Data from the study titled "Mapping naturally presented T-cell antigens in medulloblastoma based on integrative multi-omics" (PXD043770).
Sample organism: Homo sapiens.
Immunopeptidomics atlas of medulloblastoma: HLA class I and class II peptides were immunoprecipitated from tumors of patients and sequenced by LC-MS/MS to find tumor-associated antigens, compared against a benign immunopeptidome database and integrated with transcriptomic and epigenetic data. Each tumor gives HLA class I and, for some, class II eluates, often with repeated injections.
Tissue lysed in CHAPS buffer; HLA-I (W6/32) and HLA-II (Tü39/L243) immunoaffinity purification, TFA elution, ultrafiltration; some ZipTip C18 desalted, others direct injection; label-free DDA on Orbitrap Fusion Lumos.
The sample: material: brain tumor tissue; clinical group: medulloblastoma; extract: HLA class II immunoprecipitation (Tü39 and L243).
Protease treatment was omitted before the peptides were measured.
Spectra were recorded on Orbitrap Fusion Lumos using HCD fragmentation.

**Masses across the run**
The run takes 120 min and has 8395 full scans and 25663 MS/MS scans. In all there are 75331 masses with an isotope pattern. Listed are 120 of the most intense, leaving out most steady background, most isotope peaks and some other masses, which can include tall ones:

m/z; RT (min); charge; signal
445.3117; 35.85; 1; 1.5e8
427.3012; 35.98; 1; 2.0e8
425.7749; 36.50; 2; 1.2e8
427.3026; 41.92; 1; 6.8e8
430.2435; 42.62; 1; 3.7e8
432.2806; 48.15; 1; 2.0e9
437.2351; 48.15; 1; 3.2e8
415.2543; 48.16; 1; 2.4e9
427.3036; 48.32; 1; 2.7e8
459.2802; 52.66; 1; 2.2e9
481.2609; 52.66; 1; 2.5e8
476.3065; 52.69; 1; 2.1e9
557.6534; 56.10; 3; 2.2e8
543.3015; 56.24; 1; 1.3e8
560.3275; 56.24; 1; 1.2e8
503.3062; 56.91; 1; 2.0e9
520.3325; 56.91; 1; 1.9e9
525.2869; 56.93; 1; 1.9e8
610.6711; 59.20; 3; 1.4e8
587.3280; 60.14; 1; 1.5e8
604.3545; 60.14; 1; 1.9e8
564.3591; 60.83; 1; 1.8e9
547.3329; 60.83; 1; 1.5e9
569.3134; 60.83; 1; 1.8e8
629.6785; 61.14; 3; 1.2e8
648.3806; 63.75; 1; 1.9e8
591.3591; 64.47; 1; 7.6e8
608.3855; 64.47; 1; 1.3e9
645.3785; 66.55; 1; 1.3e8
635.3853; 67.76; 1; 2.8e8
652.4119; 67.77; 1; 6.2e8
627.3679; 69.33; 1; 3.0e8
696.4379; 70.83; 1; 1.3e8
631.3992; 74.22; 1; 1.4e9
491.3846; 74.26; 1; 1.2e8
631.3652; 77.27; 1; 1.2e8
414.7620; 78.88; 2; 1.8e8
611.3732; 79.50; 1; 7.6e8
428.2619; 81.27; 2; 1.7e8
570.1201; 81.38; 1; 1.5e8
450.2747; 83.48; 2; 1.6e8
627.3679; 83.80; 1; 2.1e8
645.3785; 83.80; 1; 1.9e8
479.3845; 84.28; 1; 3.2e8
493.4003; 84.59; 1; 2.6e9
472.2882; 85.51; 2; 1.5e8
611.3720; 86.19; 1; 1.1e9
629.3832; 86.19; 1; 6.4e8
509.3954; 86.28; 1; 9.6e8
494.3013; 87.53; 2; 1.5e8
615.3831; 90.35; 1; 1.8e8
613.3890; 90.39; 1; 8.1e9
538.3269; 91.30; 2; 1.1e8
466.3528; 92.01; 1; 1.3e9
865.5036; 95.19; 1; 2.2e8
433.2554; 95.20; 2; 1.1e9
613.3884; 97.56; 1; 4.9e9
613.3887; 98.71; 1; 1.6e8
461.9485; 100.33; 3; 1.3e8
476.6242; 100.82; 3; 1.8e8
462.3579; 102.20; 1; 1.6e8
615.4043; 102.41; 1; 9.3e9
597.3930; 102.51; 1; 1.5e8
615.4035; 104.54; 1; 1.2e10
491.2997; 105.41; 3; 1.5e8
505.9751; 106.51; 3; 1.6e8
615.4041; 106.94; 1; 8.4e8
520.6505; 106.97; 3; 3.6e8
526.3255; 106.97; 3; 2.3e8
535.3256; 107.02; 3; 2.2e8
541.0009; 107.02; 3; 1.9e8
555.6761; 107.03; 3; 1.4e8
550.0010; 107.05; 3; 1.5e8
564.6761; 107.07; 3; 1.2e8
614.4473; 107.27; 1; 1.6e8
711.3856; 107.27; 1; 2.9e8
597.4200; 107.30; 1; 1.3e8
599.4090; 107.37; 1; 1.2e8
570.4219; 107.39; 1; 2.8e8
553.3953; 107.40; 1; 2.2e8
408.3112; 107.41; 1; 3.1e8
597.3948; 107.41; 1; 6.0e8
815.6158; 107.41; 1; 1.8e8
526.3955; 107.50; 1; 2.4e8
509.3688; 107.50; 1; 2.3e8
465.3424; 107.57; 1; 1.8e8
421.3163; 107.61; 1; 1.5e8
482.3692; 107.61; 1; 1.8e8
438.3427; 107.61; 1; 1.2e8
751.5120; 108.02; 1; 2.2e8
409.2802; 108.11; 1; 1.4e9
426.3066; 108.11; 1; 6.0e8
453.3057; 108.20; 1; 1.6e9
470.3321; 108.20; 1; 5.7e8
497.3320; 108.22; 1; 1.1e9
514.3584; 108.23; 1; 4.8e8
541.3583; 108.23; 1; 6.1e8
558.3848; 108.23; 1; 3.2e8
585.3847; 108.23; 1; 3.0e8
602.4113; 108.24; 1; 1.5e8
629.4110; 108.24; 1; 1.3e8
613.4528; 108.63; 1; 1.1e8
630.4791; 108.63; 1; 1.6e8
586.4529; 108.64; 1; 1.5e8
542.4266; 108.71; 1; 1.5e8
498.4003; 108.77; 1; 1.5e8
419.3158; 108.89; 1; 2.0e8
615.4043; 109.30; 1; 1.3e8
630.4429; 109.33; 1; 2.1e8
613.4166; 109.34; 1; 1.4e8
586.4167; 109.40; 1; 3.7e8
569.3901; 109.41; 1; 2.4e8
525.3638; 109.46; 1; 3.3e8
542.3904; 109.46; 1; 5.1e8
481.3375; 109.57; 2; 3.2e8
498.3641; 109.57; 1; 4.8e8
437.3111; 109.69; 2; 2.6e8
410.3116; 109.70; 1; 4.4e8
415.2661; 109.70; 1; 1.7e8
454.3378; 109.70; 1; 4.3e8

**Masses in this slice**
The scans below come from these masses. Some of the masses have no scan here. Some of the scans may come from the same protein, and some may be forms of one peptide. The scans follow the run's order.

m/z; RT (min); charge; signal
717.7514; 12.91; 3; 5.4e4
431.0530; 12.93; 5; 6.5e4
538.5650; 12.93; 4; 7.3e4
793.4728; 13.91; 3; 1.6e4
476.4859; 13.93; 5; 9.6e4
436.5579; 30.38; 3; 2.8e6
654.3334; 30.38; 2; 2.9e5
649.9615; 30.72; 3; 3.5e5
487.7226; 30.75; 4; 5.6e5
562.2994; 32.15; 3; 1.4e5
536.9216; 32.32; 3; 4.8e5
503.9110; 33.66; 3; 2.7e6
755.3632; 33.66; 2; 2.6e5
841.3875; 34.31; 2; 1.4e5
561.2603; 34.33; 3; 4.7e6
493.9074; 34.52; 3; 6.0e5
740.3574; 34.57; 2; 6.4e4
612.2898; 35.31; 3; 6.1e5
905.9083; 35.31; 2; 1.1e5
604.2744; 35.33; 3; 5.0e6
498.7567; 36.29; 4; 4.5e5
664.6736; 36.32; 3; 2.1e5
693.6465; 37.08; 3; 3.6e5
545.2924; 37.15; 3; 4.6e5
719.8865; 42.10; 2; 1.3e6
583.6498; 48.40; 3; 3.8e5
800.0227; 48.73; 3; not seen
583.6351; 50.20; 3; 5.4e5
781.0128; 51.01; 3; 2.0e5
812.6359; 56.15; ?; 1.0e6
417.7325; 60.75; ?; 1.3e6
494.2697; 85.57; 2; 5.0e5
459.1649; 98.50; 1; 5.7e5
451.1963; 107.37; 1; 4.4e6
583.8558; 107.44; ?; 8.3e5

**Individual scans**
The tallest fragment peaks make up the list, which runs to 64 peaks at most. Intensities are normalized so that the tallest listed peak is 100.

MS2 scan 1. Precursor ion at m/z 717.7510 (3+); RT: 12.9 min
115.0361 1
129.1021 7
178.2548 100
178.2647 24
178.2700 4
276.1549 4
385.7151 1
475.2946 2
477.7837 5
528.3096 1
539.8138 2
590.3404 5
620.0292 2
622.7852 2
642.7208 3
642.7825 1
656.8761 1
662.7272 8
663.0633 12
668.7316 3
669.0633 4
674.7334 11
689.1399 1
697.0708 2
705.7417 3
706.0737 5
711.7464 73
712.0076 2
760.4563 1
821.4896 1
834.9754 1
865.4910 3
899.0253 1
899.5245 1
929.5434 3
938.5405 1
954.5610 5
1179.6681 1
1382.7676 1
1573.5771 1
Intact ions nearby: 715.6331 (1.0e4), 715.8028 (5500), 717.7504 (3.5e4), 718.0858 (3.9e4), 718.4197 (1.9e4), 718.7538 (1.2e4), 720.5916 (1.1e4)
Candidates, best first:
* EPKKEVKKETPPKEVKKE (90%)
From: Microtubule-associated protein 1B (MAP1B, P46821)
Labelled peaks:
276.15: y2
760.46: y6
954.56: y8
477.78: y8(2+)
528.31: y9(2+)
656.88: y11(2+)
834.98: y14(2+)
899.03: y15(2+)
674.73: y17(3+)
938.54: b16(2+)
821.49: b7-18
475.29: b8-18(2+)
539.81: b9-18(2+)
1179.67: b10-18
590.34: b10-18(2+)
865.49: b15-18(2+)
929.54: b16-18(2+)
711.75: precursor-18(3+)
899.52: y15(2+) M+1

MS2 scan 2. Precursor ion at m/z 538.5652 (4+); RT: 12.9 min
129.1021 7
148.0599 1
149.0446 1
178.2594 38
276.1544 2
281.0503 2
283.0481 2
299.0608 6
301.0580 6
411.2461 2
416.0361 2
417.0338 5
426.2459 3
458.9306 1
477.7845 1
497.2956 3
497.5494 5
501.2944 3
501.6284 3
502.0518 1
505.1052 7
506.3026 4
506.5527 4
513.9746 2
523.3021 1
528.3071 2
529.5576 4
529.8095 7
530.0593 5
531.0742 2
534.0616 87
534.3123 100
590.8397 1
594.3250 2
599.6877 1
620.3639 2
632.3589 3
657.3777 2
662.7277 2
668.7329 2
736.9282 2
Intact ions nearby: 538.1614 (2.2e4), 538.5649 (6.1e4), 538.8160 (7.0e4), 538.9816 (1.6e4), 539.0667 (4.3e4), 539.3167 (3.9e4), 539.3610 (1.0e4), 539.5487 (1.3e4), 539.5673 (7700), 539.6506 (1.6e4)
The same neutral mass as scan 1, in a different charge state and at about the same time. Recurring here: that scan's y2, y8(2+) and y9(2+).
Candidates, best first:
* EPKKEVKKETPPKEVKKE (90%)
From: Microtubule-associated protein 1B (MAP1B, P46821)
Labelled peaks:
148.06: y1
276.15: y2
632.36: y5
477.78: y8(2+)
528.31: y9(2+)
513.97: y13(3+)
599.69: y15(3+)
506.30: y17(4+)
668.73: b17(3+)
594.33: b5-18
411.25: b7-18(2+)
534.06: precursor-18(4+)
534.31: precursor-17(4+)
506.55: y17(4+) M+1

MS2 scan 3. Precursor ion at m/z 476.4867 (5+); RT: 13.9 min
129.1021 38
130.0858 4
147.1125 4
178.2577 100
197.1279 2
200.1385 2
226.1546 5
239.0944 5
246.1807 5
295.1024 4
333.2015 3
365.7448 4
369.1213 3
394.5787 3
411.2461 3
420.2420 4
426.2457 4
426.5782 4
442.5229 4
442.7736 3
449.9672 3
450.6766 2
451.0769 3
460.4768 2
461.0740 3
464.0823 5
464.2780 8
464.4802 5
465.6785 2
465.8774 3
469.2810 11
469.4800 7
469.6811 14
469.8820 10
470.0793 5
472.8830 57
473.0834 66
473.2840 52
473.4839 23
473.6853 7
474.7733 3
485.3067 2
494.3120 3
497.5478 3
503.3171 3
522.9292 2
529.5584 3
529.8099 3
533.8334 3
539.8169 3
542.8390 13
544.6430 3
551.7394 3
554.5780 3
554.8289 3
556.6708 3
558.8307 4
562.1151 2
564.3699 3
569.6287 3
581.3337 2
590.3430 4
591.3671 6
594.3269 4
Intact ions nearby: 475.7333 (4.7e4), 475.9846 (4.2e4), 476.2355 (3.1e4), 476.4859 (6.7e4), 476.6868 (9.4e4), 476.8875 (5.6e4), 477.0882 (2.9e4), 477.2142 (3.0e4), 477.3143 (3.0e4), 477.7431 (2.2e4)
Candidates, best first:
* EPKKEVKKETPPKEVKKEVK (90%)
From: Microtubule-associated protein 1B (MAP1B, P46821)
Labelled peaks:
147.11: y1
246.18: y2
503.32: y4
365.74: y6(2+)
494.31: y8(2+)
542.84: y9(2+)
591.37: y10(2+)
394.58: y10(3+)
556.67: y14(3+)
450.68: y19(5+)
129.10: y1-18
130.09: y1-17
485.31: y4-18
533.83: y9-18(2+)
594.33: b5-18
411.25: b7-18(2+)
539.82: b9-18(2+)
590.34: b10-18(2+)
472.88: precursor-18(5+)
473.08: precursor-17(5+)
473.28: precursor-17(5+) M+1
473.48: precursor-17(5+) M+2
473.69: precursor-17(5+) M+3

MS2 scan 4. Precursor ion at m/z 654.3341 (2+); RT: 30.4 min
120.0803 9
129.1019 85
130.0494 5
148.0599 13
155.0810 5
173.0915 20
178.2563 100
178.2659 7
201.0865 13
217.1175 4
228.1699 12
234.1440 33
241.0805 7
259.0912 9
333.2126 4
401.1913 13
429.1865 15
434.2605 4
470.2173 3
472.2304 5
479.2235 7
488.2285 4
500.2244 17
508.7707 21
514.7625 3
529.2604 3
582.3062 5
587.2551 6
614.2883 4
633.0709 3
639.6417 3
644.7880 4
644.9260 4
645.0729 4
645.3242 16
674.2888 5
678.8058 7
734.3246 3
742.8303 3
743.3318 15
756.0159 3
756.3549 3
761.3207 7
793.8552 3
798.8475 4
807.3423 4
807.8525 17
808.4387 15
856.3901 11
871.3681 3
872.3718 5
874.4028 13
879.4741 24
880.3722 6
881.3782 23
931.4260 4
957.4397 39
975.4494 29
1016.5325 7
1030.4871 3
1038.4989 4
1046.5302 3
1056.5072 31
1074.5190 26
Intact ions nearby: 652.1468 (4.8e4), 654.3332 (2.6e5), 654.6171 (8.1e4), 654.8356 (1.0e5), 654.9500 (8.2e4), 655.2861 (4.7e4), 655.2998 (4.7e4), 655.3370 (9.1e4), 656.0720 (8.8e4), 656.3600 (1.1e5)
Candidates, best first:
* GSFHASSSLTVKS (99%)
From: IgG receptor FcRn large subunit p51 (FCGRT, P55899)
Labelled peaks:
234.14: y2
333.21: y3
434.26: y4
808.44: y8
879.47: y9
1016.53: y10
508.77: y10(2+)
582.31: y11(2+)
429.19: b4
500.22: b5
587.26: b6
674.29: b7
761.32: b8
874.40: b9
975.45: b10
488.23: b10(2+)
1074.52: b11
217.12: y2-17
856.39: b9-18
957.44: b10-18
479.22: b10-18(2+)
1056.51: b11-18
401.19: a4
472.23: a5
1046.53: a11
645.32: precursor-18(2+)
228.17: internal VK
120.08: immonium F

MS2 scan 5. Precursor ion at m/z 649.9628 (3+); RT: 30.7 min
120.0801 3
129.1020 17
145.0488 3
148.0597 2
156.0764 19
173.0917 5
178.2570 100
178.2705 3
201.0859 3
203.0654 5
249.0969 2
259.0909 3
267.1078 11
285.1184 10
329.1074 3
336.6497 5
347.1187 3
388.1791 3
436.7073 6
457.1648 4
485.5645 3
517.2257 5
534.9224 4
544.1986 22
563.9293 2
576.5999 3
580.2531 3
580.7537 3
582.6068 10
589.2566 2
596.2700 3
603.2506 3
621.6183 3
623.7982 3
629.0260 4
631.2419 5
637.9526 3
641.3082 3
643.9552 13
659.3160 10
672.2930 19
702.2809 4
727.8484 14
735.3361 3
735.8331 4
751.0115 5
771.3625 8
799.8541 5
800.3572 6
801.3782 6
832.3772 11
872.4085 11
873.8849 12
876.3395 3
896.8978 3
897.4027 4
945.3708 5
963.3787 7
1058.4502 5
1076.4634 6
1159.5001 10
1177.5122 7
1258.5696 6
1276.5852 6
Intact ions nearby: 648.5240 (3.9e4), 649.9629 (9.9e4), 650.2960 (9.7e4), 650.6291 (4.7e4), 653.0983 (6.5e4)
Candidates, best first:
* SDGSFHASSSLTVKSGDEH (99%)
From: IgG receptor FcRn large subunit p51 (FCGRT, P55899)
Labelled peaks:
156.08: y1
285.12: y2
457.16: y4
544.20: y5
672.29: y6
336.65: y6(2+)
771.36: y7
872.41: y8
436.71: y8(2+)
623.80: y12(2+)
659.32: y13(2+)
727.85: y14(2+)
801.38: y15(2+)
582.61: y17(3+)
203.07: b2
347.12: b4
631.24: b6
702.28: b7
876.34: b9
963.38: b10
1076.46: b11
1177.51: b12
589.26: b12(2+)
1276.59: b13
832.38: b17(2+)
896.90: b18(2+)
267.11: y2-18
329.11: b4-18
945.37: b10-18
1058.45: b11-18
1159.50: b12-18
580.25: b12-18(2+)
1258.57: b13-18
603.25: a6
643.96: precursor-18(3+)
388.18: internal KSGD
120.08: immonium F
580.75: b12-18(2+) M+1
897.40: b18(2+) M+1

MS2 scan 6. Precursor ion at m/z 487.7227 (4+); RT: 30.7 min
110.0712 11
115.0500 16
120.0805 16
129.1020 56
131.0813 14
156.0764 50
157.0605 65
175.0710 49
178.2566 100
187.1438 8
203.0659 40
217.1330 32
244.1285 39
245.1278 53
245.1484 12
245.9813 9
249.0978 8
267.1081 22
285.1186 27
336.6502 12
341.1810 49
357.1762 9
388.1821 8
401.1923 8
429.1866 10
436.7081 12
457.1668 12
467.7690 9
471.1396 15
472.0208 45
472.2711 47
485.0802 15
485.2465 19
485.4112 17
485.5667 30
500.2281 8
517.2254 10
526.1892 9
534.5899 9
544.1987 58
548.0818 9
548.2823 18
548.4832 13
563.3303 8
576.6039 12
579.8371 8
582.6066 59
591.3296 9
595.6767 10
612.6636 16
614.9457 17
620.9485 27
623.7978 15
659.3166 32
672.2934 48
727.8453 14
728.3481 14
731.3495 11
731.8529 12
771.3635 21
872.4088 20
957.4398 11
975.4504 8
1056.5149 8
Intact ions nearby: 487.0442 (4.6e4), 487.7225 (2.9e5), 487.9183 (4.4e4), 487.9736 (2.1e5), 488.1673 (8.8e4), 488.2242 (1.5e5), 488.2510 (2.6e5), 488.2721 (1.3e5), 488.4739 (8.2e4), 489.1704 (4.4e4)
Same neutral mass as scan 5, in a different charge state and at about the same time. The peaks in common include that scan's y6(2+), y7, y8, y8(2+), y12(2+), y13(2+), y14(2+) and y17(3+).
Candidates, best first:
* SDGSFHASSSLTVKSGDEH (99%)
From: IgG receptor FcRn large subunit p51 (FCGRT, P55899)
Labelled peaks:
156.08: y1
285.12: y2
457.17: y4
544.20: y5
672.29: y6
336.65: y6(2+)
771.36: y7
872.41: y8
436.71: y8(2+)
623.80: y12(2+)
659.32: y13(2+)
727.85: y14(2+)
485.57: y14(3+)
534.59: y15(3+)
582.61: y17(3+)
620.95: y18(3+)
203.07: b2
267.11: y2-18
526.19: y5-18
175.07: a2
388.18: internal KSGD
429.19: internal GSFH
110.07: immonium H
120.08: immonium F
728.35: y14(2+) M+1

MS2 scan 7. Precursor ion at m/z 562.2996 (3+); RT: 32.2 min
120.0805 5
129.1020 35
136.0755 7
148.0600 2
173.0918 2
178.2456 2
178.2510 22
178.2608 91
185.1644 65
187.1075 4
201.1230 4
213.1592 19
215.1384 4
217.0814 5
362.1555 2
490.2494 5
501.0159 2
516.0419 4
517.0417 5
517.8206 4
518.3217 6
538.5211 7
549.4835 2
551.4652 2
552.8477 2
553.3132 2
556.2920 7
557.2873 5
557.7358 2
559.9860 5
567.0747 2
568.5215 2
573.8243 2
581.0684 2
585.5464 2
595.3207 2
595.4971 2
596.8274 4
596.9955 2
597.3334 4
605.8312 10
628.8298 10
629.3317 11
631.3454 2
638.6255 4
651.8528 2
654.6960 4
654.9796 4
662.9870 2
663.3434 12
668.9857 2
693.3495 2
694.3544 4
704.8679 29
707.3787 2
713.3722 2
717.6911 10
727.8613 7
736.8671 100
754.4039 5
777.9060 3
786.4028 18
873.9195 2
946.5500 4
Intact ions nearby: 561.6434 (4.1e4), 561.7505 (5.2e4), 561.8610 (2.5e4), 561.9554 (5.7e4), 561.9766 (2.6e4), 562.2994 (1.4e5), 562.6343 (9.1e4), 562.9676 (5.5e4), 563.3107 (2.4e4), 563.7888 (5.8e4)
Candidates, best first:
* LVSEYM(+15.99)SKKIKVDE (99%)
From: Alcohol dehydrogenase class-3 (ADH5, P11766)
Labelled peaks:
148.06: y1
362.16: y3
490.25: y4
946.55: y8
628.83: y10(2+)
693.35: y11(2+)
736.87: y12(2+)
786.40: y13(2+)
213.16: b2
596.83: y10-64(2+)
704.87: y12-64(2+)
727.86: y12-18(2+)
754.40: y13-64(2+)
185.16: a2
556.29: precursor-18(3+)
187.11: internal VS
217.08: internal SE
136.08: immonium Y
597.33: y10-64(2+) M+1
629.33: y10(2+) M+1

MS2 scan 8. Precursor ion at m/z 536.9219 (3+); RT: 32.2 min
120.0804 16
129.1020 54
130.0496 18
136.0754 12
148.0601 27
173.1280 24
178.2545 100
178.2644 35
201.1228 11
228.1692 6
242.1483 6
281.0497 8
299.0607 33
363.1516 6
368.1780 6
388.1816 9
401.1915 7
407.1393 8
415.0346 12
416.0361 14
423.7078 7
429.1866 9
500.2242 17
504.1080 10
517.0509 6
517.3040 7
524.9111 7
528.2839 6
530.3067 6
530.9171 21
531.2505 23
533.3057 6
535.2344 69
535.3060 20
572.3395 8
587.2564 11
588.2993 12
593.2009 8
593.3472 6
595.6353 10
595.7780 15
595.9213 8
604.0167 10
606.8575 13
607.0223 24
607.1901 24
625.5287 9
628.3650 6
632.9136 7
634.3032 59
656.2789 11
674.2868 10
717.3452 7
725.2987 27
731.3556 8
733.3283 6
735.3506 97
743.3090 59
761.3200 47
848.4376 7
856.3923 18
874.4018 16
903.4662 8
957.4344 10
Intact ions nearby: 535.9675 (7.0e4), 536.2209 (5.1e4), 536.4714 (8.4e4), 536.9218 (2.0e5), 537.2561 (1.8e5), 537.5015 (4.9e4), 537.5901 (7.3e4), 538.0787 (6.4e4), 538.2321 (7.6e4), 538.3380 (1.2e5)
Compared with scan 4, the neutral mass is about 301.09 Da heavier. Recurring here: scan 4's b4, b5, b6, b7, b8 and b9. Moved by the same mass: that scan's y2 to 535.23 (y5 here), y3 to 634.30 (y6 here), y4 to 735.35 (y7 here).
Candidates, best first:
* GSFHASSSLTVKSGDE (99%)
From: IgG receptor FcRn large subunit p51 (FCGRT, P55899)
Labelled peaks:
148.06: y1
407.14: y4
535.23: y5
634.30: y6
735.35: y7
368.18: y7(2+)
848.44: y8
429.19: b4
500.22: b5
587.26: b6
674.29: b7
761.32: b8
874.40: b9
731.36: b15(2+)
130.05: y1-18
717.35: y7-18
656.28: b7-18
743.31: b8-18
856.39: b9-18
957.43: b10-18
401.19: a4
733.33: a8
530.92: precursor-18(3+)
531.25: precursor-17(3+)
173.13: internal SL-28
201.12: internal SL
228.17: internal VK
388.18: internal KSGD
120.08: immonium F

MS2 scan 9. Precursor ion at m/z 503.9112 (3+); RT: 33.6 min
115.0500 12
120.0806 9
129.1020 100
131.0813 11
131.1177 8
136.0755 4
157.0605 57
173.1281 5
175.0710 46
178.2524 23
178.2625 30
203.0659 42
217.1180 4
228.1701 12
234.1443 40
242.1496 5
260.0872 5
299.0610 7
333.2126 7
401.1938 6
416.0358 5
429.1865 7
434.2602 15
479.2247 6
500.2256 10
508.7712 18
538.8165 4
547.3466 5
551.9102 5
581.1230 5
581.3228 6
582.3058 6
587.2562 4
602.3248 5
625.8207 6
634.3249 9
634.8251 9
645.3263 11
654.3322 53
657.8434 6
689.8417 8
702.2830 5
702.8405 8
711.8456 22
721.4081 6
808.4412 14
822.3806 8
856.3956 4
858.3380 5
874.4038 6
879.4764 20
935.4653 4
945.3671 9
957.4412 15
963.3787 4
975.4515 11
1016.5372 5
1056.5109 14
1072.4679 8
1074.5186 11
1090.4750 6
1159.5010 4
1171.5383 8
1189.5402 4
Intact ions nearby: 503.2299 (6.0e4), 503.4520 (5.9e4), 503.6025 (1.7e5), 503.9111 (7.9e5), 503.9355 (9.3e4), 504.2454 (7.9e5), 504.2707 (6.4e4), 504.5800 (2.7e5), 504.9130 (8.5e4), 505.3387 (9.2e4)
Against scan 4, this peptide measures about 202.06 Da heavier. Shared peaks include that scan's y2, y3, y4, y8, y9, y10, y10(2+) and y11(2+). Shifted by that mass: scan 4's b5 to 702.28 (b7 here), b8 to 963.38 (b10 here).
Candidates, best first:
* SDGSFHASSSLTVKS (99%)
From: IgG receptor FcRn large subunit p51 (FCGRT, P55899)
Labelled peaks:
234.14: y2
333.21: y3
434.26: y4
547.35: y5
721.41: y7
808.44: y8
879.48: y9
1016.54: y10
508.77: y10(2+)
582.31: y11(2+)
625.82: y12(2+)
654.33: y13(2+)
711.85: y14(2+)
203.07: b2
260.09: b3
702.28: b7
963.38: b10
702.84: b14(2+)
217.12: y2-17
645.33: y13-18(2+)
858.34: b9-18
945.37: b10-18
1159.50: b12-18
175.07: a2
228.17: internal VK
429.19: internal GSFH
120.08: immonium F

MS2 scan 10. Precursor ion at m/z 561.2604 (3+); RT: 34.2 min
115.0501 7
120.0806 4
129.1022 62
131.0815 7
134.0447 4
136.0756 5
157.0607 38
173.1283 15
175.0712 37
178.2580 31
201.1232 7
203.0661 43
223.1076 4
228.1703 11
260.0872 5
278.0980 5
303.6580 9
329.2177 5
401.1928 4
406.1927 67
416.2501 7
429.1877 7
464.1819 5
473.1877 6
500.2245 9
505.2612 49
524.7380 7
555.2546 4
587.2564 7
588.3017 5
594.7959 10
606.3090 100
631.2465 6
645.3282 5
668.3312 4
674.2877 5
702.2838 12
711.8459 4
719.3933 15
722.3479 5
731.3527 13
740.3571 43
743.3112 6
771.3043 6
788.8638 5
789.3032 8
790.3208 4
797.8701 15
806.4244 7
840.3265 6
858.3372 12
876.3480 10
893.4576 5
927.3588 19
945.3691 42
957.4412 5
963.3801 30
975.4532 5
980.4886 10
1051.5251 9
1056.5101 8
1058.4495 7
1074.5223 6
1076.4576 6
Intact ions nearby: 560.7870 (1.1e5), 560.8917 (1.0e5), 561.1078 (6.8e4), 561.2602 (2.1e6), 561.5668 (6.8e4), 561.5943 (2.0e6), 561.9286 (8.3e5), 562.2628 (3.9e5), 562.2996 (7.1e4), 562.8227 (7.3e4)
Relative to scan 9, this peptide measures about 172.05 Da heavier. The peaks in common include that scan's b2, b3, b7 and b10. Shifted by that mass: scan 9's y2 to 406.19 (y4 here), y3 to 505.26 (y5 here), y4 to 606.31 (y6 here), y5 to 719.39 (y7 here), y7 to 893.46 (y9 here).
Candidates, best first:
* SDGSFHASSSLTVKSGD (99%)
From: IgG receptor FcRn large subunit p51 (FCGRT, P55899)
Labelled peaks:
134.04: y1
278.10: y3
406.19: y4
505.26: y5
606.31: y6
303.66: y6(2+)
719.39: y7
806.42: y8
893.46: y9
980.49: y10
1051.53: y11
594.80: y12(2+)
668.33: y13(2+)
711.85: y14(2+)
740.36: y15(2+)
797.87: y16(2+)
203.07: b2
260.09: b3
631.25: b6
702.28: b7
876.35: b9
963.38: b10
1076.46: b11
588.30: y6-18
731.35: y15-18(2+)
788.86: y16-18(2+)
771.30: b8-18
858.34: b9-18
945.37: b10-18
473.19: b10-18(2+)
1058.45: b11-18
175.07: a2
674.29: a7
555.25: precursor-18(3+)
173.13: internal SL-28
201.12: internal SL
228.17: internal VK
329.22: internal TVK
416.25: internal TVKS
429.19: internal GSFH
120.08: immonium F

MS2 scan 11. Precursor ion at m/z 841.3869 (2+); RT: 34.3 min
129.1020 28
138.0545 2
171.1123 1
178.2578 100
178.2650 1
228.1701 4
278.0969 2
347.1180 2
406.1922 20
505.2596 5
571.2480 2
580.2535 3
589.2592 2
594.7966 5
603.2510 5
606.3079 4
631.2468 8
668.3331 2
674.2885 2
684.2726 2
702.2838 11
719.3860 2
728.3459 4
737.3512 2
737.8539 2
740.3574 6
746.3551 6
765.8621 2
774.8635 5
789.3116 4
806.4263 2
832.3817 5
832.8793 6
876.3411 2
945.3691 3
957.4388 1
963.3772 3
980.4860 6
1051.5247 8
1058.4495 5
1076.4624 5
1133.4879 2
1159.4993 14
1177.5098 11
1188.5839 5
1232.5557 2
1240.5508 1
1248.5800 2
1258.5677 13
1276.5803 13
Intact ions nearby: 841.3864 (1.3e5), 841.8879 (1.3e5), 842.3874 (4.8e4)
Same neutral mass as scan 10, in a different charge state and at about the same time. Recurring here: scan 10's y6, y7, y8, y10, y11, y12(2+), y13(2+) and y15(2+).
Candidates, best first:
* SDGSFHASSSLTVKSGD (99%)
From: IgG receptor FcRn large subunit p51 (FCGRT, P55899)
Labelled peaks:
278.10: y3
406.19: y4
505.26: y5
606.31: y6
719.39: y7
806.43: y8
980.49: y10
1051.52: y11
1188.58: y12
594.80: y12(2+)
668.33: y13(2+)
740.36: y15(2+)
347.12: b4
631.25: b6
702.28: b7
789.31: b8
876.34: b9
963.38: b10
1076.46: b11
1177.51: b12
589.26: b12(2+)
1276.58: b13
746.36: b15(2+)
774.86: b16(2+)
684.27: b7-18
945.37: b10-18
1058.45: b11-18
1159.50: b12-18
580.25: b12-18(2+)
1258.57: b13-18
737.35: b15-18(2+)
765.86: b16-18(2+)
603.25: a6
674.29: a7
1248.58: a13
832.38: precursor-18(2+)
832.88: precursor-17(2+)
228.17: internal VK
737.85: b15-18(2+) M+1

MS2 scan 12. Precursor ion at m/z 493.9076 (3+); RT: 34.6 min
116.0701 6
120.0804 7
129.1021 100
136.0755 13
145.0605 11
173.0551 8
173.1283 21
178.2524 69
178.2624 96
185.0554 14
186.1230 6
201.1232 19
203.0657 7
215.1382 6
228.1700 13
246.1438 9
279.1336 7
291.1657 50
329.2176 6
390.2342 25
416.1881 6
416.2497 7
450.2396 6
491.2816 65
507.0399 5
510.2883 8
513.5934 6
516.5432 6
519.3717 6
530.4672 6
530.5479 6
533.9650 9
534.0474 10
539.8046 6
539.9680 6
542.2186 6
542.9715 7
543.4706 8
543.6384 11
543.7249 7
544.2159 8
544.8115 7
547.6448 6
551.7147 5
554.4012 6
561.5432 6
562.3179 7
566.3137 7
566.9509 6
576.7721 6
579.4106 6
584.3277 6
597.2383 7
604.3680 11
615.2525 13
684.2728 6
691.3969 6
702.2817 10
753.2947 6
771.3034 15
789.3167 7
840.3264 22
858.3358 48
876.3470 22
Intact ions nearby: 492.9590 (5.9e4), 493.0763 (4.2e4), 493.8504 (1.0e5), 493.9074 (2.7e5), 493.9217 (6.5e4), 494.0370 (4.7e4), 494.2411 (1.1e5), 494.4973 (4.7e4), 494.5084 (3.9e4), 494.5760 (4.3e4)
Candidates, best first:
* DGSFHASSSLTVKSG (99%)
From: IgG receptor FcRn large subunit p51 (FCGRT, P55899)
Labelled peaks:
291.17: y3
390.23: y4
491.28: y5
246.14: y5(2+)
604.37: y6
691.40: y7
173.06: b2
544.22: b5
615.25: b6
702.28: b7
789.32: b8
876.35: b9
597.24: b6-18
684.27: b7-18
771.30: b8-18
858.34: b9-18
145.06: a2
329.22: internal TVK
416.25: internal TVKS
120.08: immonium F

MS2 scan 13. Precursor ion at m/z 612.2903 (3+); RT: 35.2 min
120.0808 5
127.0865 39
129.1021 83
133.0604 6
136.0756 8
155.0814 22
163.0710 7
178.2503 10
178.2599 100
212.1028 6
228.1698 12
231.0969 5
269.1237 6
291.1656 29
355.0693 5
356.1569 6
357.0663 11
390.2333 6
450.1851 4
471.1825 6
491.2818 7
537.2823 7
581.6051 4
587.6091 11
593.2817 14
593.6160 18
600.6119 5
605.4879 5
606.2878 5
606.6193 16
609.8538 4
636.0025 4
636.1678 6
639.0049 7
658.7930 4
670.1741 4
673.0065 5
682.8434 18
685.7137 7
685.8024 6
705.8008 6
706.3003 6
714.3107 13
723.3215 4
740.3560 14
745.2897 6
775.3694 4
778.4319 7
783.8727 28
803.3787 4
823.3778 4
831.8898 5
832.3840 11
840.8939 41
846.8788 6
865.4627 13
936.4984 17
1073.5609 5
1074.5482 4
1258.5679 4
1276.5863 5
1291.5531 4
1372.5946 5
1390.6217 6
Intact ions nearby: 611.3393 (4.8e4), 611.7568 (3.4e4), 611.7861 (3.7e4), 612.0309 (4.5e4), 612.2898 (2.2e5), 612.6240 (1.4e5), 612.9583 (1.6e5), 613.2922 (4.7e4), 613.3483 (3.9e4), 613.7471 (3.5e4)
Compared with scan 12, this peptide measures about 355.15 Da heavier. Shared peaks include that scan's y3, y4 and y5.
Candidates, best first:
* GPNSDGSFHASSSLTVKSG (99%)
From: IgG receptor FcRn large subunit p51 (FCGRT, P55899)
Labelled peaks:
163.07: y2
291.17: y3
390.23: y4
491.28: y5
778.43: y8
865.46: y9
936.50: y10
1073.56: y11
537.28: y11(2+)
682.84: y14(2+)
740.36: y15(2+)
783.87: y16(2+)
840.89: y17(2+)
593.28: y18(3+)
155.08: b2
269.12: b3
356.16: b4
471.18: b5
450.19: b9(2+)
723.32: b15(2+)
831.89: y17-18(2+)
832.38: y17-17(2+)
714.31: b15-18(2+)
127.09: a2
606.29: precursor-18(3+)
606.62: precursor-17(3+)
212.10: internal PN
228.17: internal VK
120.08: immonium F
593.62: y18(3+) M+1

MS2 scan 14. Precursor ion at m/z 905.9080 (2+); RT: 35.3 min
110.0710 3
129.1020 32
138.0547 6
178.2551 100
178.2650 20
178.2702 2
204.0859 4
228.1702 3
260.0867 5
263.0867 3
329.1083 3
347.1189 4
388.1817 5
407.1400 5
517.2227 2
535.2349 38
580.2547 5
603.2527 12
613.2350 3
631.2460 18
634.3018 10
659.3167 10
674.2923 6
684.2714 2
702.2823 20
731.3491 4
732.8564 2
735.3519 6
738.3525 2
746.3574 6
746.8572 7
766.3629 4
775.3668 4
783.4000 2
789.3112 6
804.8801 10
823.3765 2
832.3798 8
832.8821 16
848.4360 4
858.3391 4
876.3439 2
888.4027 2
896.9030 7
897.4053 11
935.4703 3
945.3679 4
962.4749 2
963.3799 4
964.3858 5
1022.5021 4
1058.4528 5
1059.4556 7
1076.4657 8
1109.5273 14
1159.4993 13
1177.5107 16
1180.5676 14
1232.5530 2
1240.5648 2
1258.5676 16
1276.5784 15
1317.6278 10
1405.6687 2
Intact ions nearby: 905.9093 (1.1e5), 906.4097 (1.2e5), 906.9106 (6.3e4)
Compared with scan 10, the neutral mass is about 129.04 Da heavier. The peaks in common include scan 10's b3, b6, b7, b9, b10 and b11. Shifted by that mass: scan 10's y1 to 263.09 (y2 here), y3 to 407.14 (y4 here), y4 to 535.23 (y5 here), y5 to 634.30 (y6 here), y6 to 735.35 (y7 here).
Candidates, best first:
* SDGSFHASSSLTVKSGDE (99%)
From: IgG receptor FcRn large subunit p51 (FCGRT, P55899)
Labelled peaks:
263.09: y2
407.14: y4
535.23: y5
634.30: y6
735.35: y7
848.44: y8
935.47: y9
1022.50: y10
1109.53: y11
1180.57: y12
1317.63: y13
659.32: y13(2+)
732.86: y14(2+)
804.88: y16(2+)
260.09: b3
347.12: b4
631.25: b6
702.28: b7
789.31: b8
876.34: b9
963.38: b10
1076.47: b11
1177.51: b12
1276.58: b13
746.36: b15(2+)
832.38: b17(2+)
517.22: y5-18
329.11: b4-18
613.24: b6-18
684.27: b7-18
858.34: b9-18
945.37: b10-18
1058.45: b11-18
1159.50: b12-18
580.25: b12-18(2+)
1258.57: b13-18
823.38: b17-18(2+)
603.25: a6
674.29: a7
896.90: precursor-18(2+)
228.17: internal VK
388.18: internal KSGD
110.07: immonium H
746.86: b15(2+) M+1
897.41: precursor-18(2+) M+1
1059.46: b11-18 M+1

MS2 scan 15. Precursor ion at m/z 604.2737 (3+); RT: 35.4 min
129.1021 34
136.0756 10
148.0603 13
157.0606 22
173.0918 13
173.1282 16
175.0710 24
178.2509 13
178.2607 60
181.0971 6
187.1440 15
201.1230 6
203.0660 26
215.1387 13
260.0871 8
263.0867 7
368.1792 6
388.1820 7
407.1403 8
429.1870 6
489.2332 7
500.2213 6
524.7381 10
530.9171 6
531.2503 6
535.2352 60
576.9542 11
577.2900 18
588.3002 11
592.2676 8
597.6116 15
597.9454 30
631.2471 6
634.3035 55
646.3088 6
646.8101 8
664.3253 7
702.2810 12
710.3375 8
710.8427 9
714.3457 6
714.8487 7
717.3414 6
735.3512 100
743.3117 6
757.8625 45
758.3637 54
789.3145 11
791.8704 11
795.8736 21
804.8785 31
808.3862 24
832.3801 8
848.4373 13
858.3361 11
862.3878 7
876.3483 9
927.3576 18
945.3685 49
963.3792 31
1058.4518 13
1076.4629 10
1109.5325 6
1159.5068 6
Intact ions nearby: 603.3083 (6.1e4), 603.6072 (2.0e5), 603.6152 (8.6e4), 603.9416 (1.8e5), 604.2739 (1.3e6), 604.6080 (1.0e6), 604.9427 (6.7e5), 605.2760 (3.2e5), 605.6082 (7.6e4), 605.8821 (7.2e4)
The same neutral mass as scan 14, at another charge and at about the same time. Recurring here: that scan's y2, y4, y5, y6, y7, y8, y11 and y16(2+).
Candidates, best first:
* SDGSFHASSSLTVKSGDE (99%)
From: IgG receptor FcRn large subunit p51 (FCGRT, P55899)
Labelled peaks:
148.06: y1
263.09: y2
407.14: y4
535.24: y5
634.30: y6
735.35: y7
368.18: y7(2+)
848.44: y8
1109.53: y11
804.88: y16(2+)
862.39: y17(2+)
203.07: b2
260.09: b3
631.25: b6
702.28: b7
789.31: b8
876.35: b9
963.38: b10
1076.46: b11
832.38: b17(2+)
717.34: y7-18
795.87: y16-18(2+)
858.34: b9-18
945.37: b10-18
1058.45: b11-18
1159.51: b12-18
175.07: a2
173.13: internal SL-28
187.14: internal LT-28
201.12: internal SL
215.14: internal LT
388.18: internal KSGD
429.19: internal GSFH

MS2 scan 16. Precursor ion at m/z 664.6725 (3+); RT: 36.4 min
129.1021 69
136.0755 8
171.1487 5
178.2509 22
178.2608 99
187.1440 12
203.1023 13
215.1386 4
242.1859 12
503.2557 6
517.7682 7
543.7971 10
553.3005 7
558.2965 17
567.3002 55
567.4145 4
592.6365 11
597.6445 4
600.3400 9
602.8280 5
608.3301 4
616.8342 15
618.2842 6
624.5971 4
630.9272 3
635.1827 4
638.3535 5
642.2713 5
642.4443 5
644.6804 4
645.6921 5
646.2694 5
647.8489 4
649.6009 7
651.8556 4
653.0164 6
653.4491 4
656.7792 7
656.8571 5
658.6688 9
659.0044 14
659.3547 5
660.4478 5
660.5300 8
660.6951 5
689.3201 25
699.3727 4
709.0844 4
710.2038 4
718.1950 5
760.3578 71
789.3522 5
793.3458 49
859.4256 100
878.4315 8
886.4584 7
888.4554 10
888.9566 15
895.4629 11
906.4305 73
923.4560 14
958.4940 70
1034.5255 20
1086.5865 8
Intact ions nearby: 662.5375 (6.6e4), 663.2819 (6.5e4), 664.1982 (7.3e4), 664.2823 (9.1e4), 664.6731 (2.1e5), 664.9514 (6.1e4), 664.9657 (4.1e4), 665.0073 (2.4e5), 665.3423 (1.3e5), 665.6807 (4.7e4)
Candidates, best first:
* QRESYELKVVAADRGSPS (90%)
From: Protocadherin-1 (PCDH1, Q08174)
Labelled peaks:
203.10: y2
503.26: y5
618.28: y6
689.32: y7
760.36: y8
859.43: y9
958.49: y10
1086.59: y11
543.80: y11(2+)
600.34: y12(2+)
793.35: b6
906.43: b7
1034.53: b8
517.77: b8(2+)
567.30: b9(2+)
616.83: b10(2+)
895.46: b16(2+)
558.30: b9-18(2+)
886.46: b16-18(2+)
878.43: a7
658.67: precursor-18(3+)
659.00: precursor-17(3+)
242.19: internal LK
136.08: immonium Y

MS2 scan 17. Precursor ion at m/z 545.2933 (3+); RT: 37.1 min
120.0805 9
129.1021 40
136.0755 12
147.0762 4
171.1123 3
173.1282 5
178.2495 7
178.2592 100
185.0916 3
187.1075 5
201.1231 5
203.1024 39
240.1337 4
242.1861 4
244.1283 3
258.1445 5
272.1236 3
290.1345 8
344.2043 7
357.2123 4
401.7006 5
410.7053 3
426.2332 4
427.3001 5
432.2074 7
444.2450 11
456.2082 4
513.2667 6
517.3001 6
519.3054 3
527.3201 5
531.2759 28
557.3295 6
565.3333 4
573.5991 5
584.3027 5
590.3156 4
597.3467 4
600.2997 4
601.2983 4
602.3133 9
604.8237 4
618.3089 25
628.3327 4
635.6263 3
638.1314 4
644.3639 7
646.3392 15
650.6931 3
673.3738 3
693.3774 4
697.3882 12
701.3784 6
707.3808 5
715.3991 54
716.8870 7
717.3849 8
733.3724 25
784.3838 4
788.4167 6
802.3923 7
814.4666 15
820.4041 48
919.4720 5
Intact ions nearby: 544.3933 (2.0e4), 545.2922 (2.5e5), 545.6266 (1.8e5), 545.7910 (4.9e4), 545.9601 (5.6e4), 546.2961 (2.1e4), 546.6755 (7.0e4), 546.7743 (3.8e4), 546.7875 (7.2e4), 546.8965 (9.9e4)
Candidates, best first:
* IKDSISAVSSEKVSPS (99%)
From: Microtubule-associated protein 1B (MAP1B, P46821)
Labelled peaks:
203.10: y2
290.13: y3
517.30: y5
646.34: y6
733.37: y7
820.40: y8
410.71: y8(2+)
919.47: y9
242.19: b2
357.21: b3
444.25: b4
557.33: b5
644.36: b6
715.40: b7
814.47: b8
185.09: y2-18
272.12: y3-18
628.33: y6-18
802.39: y8-18
401.70: y8-18(2+)
426.23: b4-18
697.39: b7-18
707.38: b14-18(2+)
171.11: internal AV
173.13: internal SI-28
187.11: internal VS
201.12: internal SI
240.13: internal EK-18
244.13: internal KD
258.14: internal EK
432.21: internal SSEK

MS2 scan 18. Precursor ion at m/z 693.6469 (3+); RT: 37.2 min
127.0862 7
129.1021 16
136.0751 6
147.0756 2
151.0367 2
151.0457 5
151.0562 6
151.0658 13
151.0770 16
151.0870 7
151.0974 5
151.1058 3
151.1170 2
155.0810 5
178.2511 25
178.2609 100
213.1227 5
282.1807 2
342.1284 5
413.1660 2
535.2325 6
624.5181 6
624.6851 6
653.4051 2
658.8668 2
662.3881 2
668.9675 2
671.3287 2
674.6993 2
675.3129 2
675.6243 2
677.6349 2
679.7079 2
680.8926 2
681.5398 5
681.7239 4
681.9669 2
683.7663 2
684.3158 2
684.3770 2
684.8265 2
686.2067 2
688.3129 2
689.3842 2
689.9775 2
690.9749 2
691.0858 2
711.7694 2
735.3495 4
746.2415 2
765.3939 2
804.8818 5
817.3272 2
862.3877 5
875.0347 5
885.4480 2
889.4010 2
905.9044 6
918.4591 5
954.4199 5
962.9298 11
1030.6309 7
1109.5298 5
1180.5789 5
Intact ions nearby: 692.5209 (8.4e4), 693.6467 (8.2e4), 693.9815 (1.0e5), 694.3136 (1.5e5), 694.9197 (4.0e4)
Against scan 13, the neutral mass is about 244.07 Da heavier. The peaks in common include scan 13's b2. Moved by the same mass, divided by the ion's charge: that scan's y3 to 535.23 (y5 here), y5 to 735.35 (y7 here), y9 to 1109.53 (y11 here), y10 to 1180.58 (y12 here), y14(2+) to 804.88 (y16(2+) here).
Candidates, best first:
* GPNSDGSFHASSSLTVKSGDE (90%)
From: IgG receptor FcRn large subunit p51 (FCGRT, P55899)
Labelled peaks:
535.23: y5
735.35: y7
1109.53: y11
1180.58: y12
804.88: y16(2+)
862.39: y17(2+)
905.90: y18(2+)
962.93: y19(2+)
155.08: b2
954.42: y19-17(2+)
127.09: a2

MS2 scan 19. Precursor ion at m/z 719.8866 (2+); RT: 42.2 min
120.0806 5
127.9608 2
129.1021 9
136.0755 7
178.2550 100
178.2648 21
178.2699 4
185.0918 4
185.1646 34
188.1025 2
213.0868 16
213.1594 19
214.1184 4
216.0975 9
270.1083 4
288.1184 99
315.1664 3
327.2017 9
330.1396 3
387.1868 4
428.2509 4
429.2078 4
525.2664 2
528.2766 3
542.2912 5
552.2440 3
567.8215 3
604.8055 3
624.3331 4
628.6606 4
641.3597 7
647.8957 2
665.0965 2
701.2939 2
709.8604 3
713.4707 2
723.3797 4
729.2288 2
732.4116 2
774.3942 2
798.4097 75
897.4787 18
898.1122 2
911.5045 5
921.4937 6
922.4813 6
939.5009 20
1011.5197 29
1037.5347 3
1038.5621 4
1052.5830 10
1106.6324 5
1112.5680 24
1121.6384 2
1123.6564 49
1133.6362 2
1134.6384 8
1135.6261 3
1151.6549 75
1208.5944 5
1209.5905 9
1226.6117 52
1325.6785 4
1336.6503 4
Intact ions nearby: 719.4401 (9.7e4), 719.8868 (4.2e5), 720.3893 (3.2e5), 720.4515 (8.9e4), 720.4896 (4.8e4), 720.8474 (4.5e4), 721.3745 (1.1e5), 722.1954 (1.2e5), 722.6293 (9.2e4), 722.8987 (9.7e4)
Candidates, best first:
* IVNTNVPRASVPDG (99%)
From: Macrophage migration inhibitory factor (MIF, P14174)
Labelled peaks:
288.12: y3
387.19: y4
798.41: y8
897.48: y9
1011.52: y10
1112.57: y11
1226.61: y12
1325.68: y13
213.16: b2
327.20: b3
428.25: b4
542.29: b5
641.36: b6
1052.58: b10
1151.65: b11
270.11: y3-18
1208.59: y12-18
1209.59: y12-17
604.81: y12-18(2+)
525.27: b5-17
624.33: b6-17
1133.64: b11-18
567.82: b11-17(2+)
185.16: a2
1123.66: a11
185.09: internal PD-28
188.10: internal NT-28
213.09: internal PD
214.12: internal VN
216.10: internal NT
315.17: internal VNT
330.14: internal NTN
429.21: internal VNTN

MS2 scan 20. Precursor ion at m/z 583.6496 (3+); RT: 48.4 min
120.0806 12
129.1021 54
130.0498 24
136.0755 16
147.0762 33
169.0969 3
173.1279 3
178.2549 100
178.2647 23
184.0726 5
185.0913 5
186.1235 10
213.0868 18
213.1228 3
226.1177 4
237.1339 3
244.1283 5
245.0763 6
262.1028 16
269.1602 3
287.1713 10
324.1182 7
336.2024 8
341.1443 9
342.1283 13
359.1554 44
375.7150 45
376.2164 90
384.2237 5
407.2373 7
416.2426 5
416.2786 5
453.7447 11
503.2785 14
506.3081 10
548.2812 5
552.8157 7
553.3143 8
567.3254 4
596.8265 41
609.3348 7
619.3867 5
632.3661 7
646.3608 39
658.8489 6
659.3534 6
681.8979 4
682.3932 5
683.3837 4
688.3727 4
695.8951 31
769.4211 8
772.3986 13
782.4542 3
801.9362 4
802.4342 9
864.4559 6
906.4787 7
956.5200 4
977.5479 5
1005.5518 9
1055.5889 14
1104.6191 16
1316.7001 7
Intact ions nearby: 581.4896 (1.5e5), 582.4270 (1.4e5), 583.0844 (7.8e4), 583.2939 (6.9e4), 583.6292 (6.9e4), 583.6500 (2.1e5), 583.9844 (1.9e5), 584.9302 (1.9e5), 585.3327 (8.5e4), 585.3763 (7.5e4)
Candidates, best first:
* TGKPPQYIAVHVVPDQ (99%)
From: Macrophage migration inhibitory factor (MIF, P14174)
Labelled peaks:
147.08: y1
262.10: y2
359.16: y3
864.46: y8
977.55: y9
287.17: b3
384.22: b4
609.33: b6
772.40: b7
956.52: b9
1055.59: b10
596.83: b11(2+)
646.36: b12(2+)
695.90: b13(2+)
801.94: b15(2+)
130.05: y1-17
245.08: y2-17
341.14: y3-18
342.13: y3-17
269.16: b3-18
336.20: internal VHV
407.24: internal AVHV
136.08: immonium Y

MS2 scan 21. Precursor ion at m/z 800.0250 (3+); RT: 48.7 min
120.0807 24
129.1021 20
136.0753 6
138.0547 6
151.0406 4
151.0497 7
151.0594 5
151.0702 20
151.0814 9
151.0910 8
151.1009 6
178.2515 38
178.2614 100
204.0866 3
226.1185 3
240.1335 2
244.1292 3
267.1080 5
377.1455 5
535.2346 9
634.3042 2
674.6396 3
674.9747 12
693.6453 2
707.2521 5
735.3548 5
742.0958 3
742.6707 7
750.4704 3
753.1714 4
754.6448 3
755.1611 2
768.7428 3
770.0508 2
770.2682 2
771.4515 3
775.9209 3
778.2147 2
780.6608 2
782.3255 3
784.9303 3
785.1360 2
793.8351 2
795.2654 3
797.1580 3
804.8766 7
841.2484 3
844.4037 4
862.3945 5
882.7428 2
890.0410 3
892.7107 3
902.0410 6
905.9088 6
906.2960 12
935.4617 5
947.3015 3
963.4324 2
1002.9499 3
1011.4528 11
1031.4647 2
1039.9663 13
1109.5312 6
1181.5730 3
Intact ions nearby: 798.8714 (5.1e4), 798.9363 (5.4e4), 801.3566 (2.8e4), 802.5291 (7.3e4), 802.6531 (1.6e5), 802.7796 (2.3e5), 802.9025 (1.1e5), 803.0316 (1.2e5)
Compared with scan 18, the neutral mass is about 319.13 Da heavier. The peaks in common include that scan's y5, y7, y11, y16(2+), y17(2+) and y18(2+).
Candidates, best first:
* GDFGPNSDGSFHASSSLTVKSGDE (90%)
From: IgG receptor FcRn large subunit p51 (FCGRT, P55899)
Labelled peaks:
535.23: y5
634.30: y6
735.35: y7
935.46: y9
1109.53: y11
804.88: y16(2+)
862.39: y17(2+)
905.91: y18(2+)
1011.45: y20(2+)
693.65: y21(3+)
742.67: y22(3+)
377.15: b4
1039.97: b21(2+)
1002.95: y20-17(2+)
1031.46: b21-17(2+)
120.08: immonium F

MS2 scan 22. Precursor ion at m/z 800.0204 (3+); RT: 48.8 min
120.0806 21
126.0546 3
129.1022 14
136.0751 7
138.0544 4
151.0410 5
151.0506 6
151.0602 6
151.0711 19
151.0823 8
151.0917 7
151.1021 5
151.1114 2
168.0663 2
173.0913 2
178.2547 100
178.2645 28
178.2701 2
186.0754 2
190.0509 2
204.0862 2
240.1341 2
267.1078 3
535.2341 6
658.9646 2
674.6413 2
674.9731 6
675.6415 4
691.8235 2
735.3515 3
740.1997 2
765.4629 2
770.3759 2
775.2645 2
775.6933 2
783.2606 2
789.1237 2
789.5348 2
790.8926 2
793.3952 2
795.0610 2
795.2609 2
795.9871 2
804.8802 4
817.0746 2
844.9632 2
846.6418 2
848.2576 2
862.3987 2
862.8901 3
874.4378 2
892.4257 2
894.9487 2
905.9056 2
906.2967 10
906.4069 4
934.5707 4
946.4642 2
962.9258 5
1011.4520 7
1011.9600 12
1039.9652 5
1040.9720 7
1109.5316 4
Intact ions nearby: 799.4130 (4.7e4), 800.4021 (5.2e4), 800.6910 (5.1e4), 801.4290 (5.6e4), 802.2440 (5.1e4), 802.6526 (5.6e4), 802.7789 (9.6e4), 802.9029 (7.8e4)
Same precursor as scan 21 and at about the same time. The peaks in common include that scan's b21(2+), y5, y7, y11, y16(2+), y17(2+), y18(2+) and y20(2+).
Candidates, best first:
* GDFGPNSDGSFHASSSLTVKSGDE (90%)
From: IgG receptor FcRn large subunit p51 (FCGRT, P55899)
Labelled peaks:
535.23: y5
735.35: y7
1109.53: y11
804.88: y16(2+)
862.40: y17(2+)
905.91: y18(2+)
962.93: y19(2+)
1011.45: y20(2+)
1039.97: b21(2+)
120.08: immonium F
906.41: y18(2+) M+1
1011.96: y20(2+) M+1

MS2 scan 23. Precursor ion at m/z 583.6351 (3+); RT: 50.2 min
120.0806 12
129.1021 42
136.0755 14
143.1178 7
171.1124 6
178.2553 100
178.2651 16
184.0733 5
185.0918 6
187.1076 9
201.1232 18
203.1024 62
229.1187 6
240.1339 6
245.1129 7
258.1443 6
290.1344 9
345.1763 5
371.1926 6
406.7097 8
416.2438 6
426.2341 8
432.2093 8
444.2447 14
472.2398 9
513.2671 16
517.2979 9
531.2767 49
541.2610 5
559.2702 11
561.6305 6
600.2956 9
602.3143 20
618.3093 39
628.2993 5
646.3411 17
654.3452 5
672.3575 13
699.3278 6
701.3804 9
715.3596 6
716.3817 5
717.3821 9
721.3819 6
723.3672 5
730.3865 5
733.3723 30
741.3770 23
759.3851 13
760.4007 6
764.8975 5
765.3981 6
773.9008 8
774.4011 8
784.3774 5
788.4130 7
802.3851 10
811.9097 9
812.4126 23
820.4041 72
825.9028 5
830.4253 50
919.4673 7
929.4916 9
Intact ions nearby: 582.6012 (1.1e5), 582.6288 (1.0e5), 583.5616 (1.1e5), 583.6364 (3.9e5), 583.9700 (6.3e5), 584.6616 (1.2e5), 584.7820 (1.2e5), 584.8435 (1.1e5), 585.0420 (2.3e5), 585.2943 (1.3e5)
Compared with scan 17, this peptide measures about 115.03 Da heavier. Shared peaks include scan 17's y2, y3, y5, y6, y7, y8 and y9. Shifted by that mass: that scan's b3 to 472.24 (b4 here), b4 to 559.27 (b5 here), b5 to 672.36 (b6 here), b6 to 759.39 (b7 here), b7 to 830.43 (b8 here).
Candidates, best first:
* DIKDSISAVSSEKVSPS (99%)
From: Microtubule-associated protein 1B (MAP1B, P46821)
Labelled peaks:
203.10: y2
290.13: y3
517.30: y5
646.34: y6
733.37: y7
820.40: y8
919.47: y9
229.12: b2
472.24: b4
559.27: b5
672.36: b6
759.39: b7
830.43: b8
929.49: b9
730.39: b14(2+)
773.90: b15(2+)
185.09: y2-18
371.19: y4-18
715.36: y7-18
541.26: b5-18
654.35: b6-18
741.38: b7-18
812.41: b8-18
406.71: b8-18(2+)
721.38: b14-18(2+)
764.90: b15-18(2+)
201.12: a2
444.24: a4
531.28: a5
143.12: internal AV-28
171.11: internal AV
187.11: internal VS
240.13: internal EK-18
258.14: internal EK
345.18: internal SEK
432.21: internal SSEK
765.40: b15-18(2+) M+1
774.40: b15(2+) M+1

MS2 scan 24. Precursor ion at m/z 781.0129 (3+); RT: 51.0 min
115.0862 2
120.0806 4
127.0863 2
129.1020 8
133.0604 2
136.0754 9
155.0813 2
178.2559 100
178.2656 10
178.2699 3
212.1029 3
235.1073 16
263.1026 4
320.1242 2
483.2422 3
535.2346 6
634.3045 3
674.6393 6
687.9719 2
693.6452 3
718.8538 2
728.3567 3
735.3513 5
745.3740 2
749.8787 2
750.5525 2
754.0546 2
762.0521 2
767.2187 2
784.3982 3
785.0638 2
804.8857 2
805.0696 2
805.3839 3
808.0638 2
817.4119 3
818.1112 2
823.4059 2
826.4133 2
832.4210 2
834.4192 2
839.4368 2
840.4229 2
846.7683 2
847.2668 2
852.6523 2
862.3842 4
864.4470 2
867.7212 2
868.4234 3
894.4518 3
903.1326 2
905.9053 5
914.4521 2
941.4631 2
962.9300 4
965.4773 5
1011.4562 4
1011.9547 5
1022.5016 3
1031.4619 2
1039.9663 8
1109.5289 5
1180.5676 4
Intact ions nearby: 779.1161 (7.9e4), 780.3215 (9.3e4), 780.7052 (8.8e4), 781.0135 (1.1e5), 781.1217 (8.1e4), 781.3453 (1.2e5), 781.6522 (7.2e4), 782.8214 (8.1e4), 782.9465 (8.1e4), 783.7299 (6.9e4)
Relative to scan 22, this peptide measures about 57.02 Da lighter. Shared peaks include that scan's y5, y7, y11, y16(2+), y17(2+), y18(2+) and y19(2+). Moved by the same mass, divided by the ion's charge: that scan's b21(2+) to 1011.46 (b20(2+) here).
Candidates, best first:
* DFGPNSDGSFHASSSLTVKSGDE (99%)
From: IgG receptor FcRn large subunit p51 (FCGRT, P55899)
Labelled peaks:
535.23: y5
634.30: y6
735.35: y7
1022.50: y10
1109.53: y11
1180.57: y12
804.89: y16(2+)
862.38: y17(2+)
905.91: y18(2+)
962.93: y19(2+)
674.64: y20(3+)
693.65: y21(3+)
263.10: b2
320.12: b3
1011.46: b20(2+)
1039.97: b21(2+)
1031.46: b21-17(2+)
235.11: a2
120.08: immonium F
805.38: y16(2+) M+1
1011.95: b20(2+) M+1

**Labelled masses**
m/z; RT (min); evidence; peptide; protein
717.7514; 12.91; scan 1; EPKKEVKKETPPKEVKKE; MAP1B
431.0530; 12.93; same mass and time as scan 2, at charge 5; EPKKEVKKETPPKEVKKE; MAP1B
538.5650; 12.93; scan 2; EPKKEVKKETPPKEVKKE; MAP1B
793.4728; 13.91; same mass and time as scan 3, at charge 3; EPKKEVKKETPPKEVKKEVK; MAP1B
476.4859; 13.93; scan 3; EPKKEVKKETPPKEVKKEVK; MAP1B
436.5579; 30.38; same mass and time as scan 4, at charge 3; GSFHASSSLTVKS; FCGRT
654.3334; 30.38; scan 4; GSFHASSSLTVKS; FCGRT
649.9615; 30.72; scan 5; SDGSFHASSSLTVKSGDEH; FCGRT
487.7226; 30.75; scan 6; SDGSFHASSSLTVKSGDEH; FCGRT
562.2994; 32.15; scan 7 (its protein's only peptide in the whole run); LVSEYM(+15.99)SKKIKVDE; ADH5 (rests on one peptide)
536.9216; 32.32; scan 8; GSFHASSSLTVKSGDE; FCGRT
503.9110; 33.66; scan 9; SDGSFHASSSLTVKS; FCGRT
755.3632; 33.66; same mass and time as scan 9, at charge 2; SDGSFHASSSLTVKS; FCGRT
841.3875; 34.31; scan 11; SDGSFHASSSLTVKSGD; FCGRT
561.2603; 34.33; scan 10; SDGSFHASSSLTVKSGD; FCGRT
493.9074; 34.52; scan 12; DGSFHASSSLTVKSG; FCGRT
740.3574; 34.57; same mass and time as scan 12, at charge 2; DGSFHASSSLTVKSG; FCGRT
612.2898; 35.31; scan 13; GPNSDGSFHASSSLTVKSG; FCGRT
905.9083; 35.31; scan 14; SDGSFHASSSLTVKSGDE; FCGRT
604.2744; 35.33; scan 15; SDGSFHASSSLTVKSGDE; FCGRT
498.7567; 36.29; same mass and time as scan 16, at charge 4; QRESYELKVVAADRGSPS; PCDH1
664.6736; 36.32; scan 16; QRESYELKVVAADRGSPS; PCDH1
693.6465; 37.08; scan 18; GPNSDGSFHASSSLTVKSGDE; FCGRT
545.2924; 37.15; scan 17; IKDSISAVSSEKVSPS; MAP1B
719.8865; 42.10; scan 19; IVNTNVPRASVPDG; MIF
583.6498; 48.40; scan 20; TGKPPQYIAVHVVPDQ; MIF
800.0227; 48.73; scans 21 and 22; GDFGPNSDGSFHASSSLTVKSGDE; FCGRT
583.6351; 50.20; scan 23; DIKDSISAVSSEKVSPS; MAP1B
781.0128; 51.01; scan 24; DFGPNSDGSFHASSSLTVKSGDE; FCGRT
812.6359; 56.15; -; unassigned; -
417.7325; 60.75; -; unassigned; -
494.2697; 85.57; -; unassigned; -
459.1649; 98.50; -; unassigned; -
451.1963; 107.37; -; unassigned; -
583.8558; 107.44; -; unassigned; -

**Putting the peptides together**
- Scans 1, 2, 3, 17 and 23: 4 peptides of Microtubule-associated protein 1B (MAP1B, P46821). These scans cover residues 695-714 and 1238-1254 of its 2468 residues.
- Scans 4, 5, 6, 8, 9, 10, 11, 12, 13, 14, 15, 18, 21, 22 and 24: 11 peptides of IgG receptor FcRn large subunit p51 (FCGRT, P55899). These scans cover residues 247-271 of its 365 residues.
- Scans 19 and 20: 2 peptides of Macrophage migration inhibitory factor (MIF, P14174). These scans cover residues 5-18 and 31-46 of its 115 residues.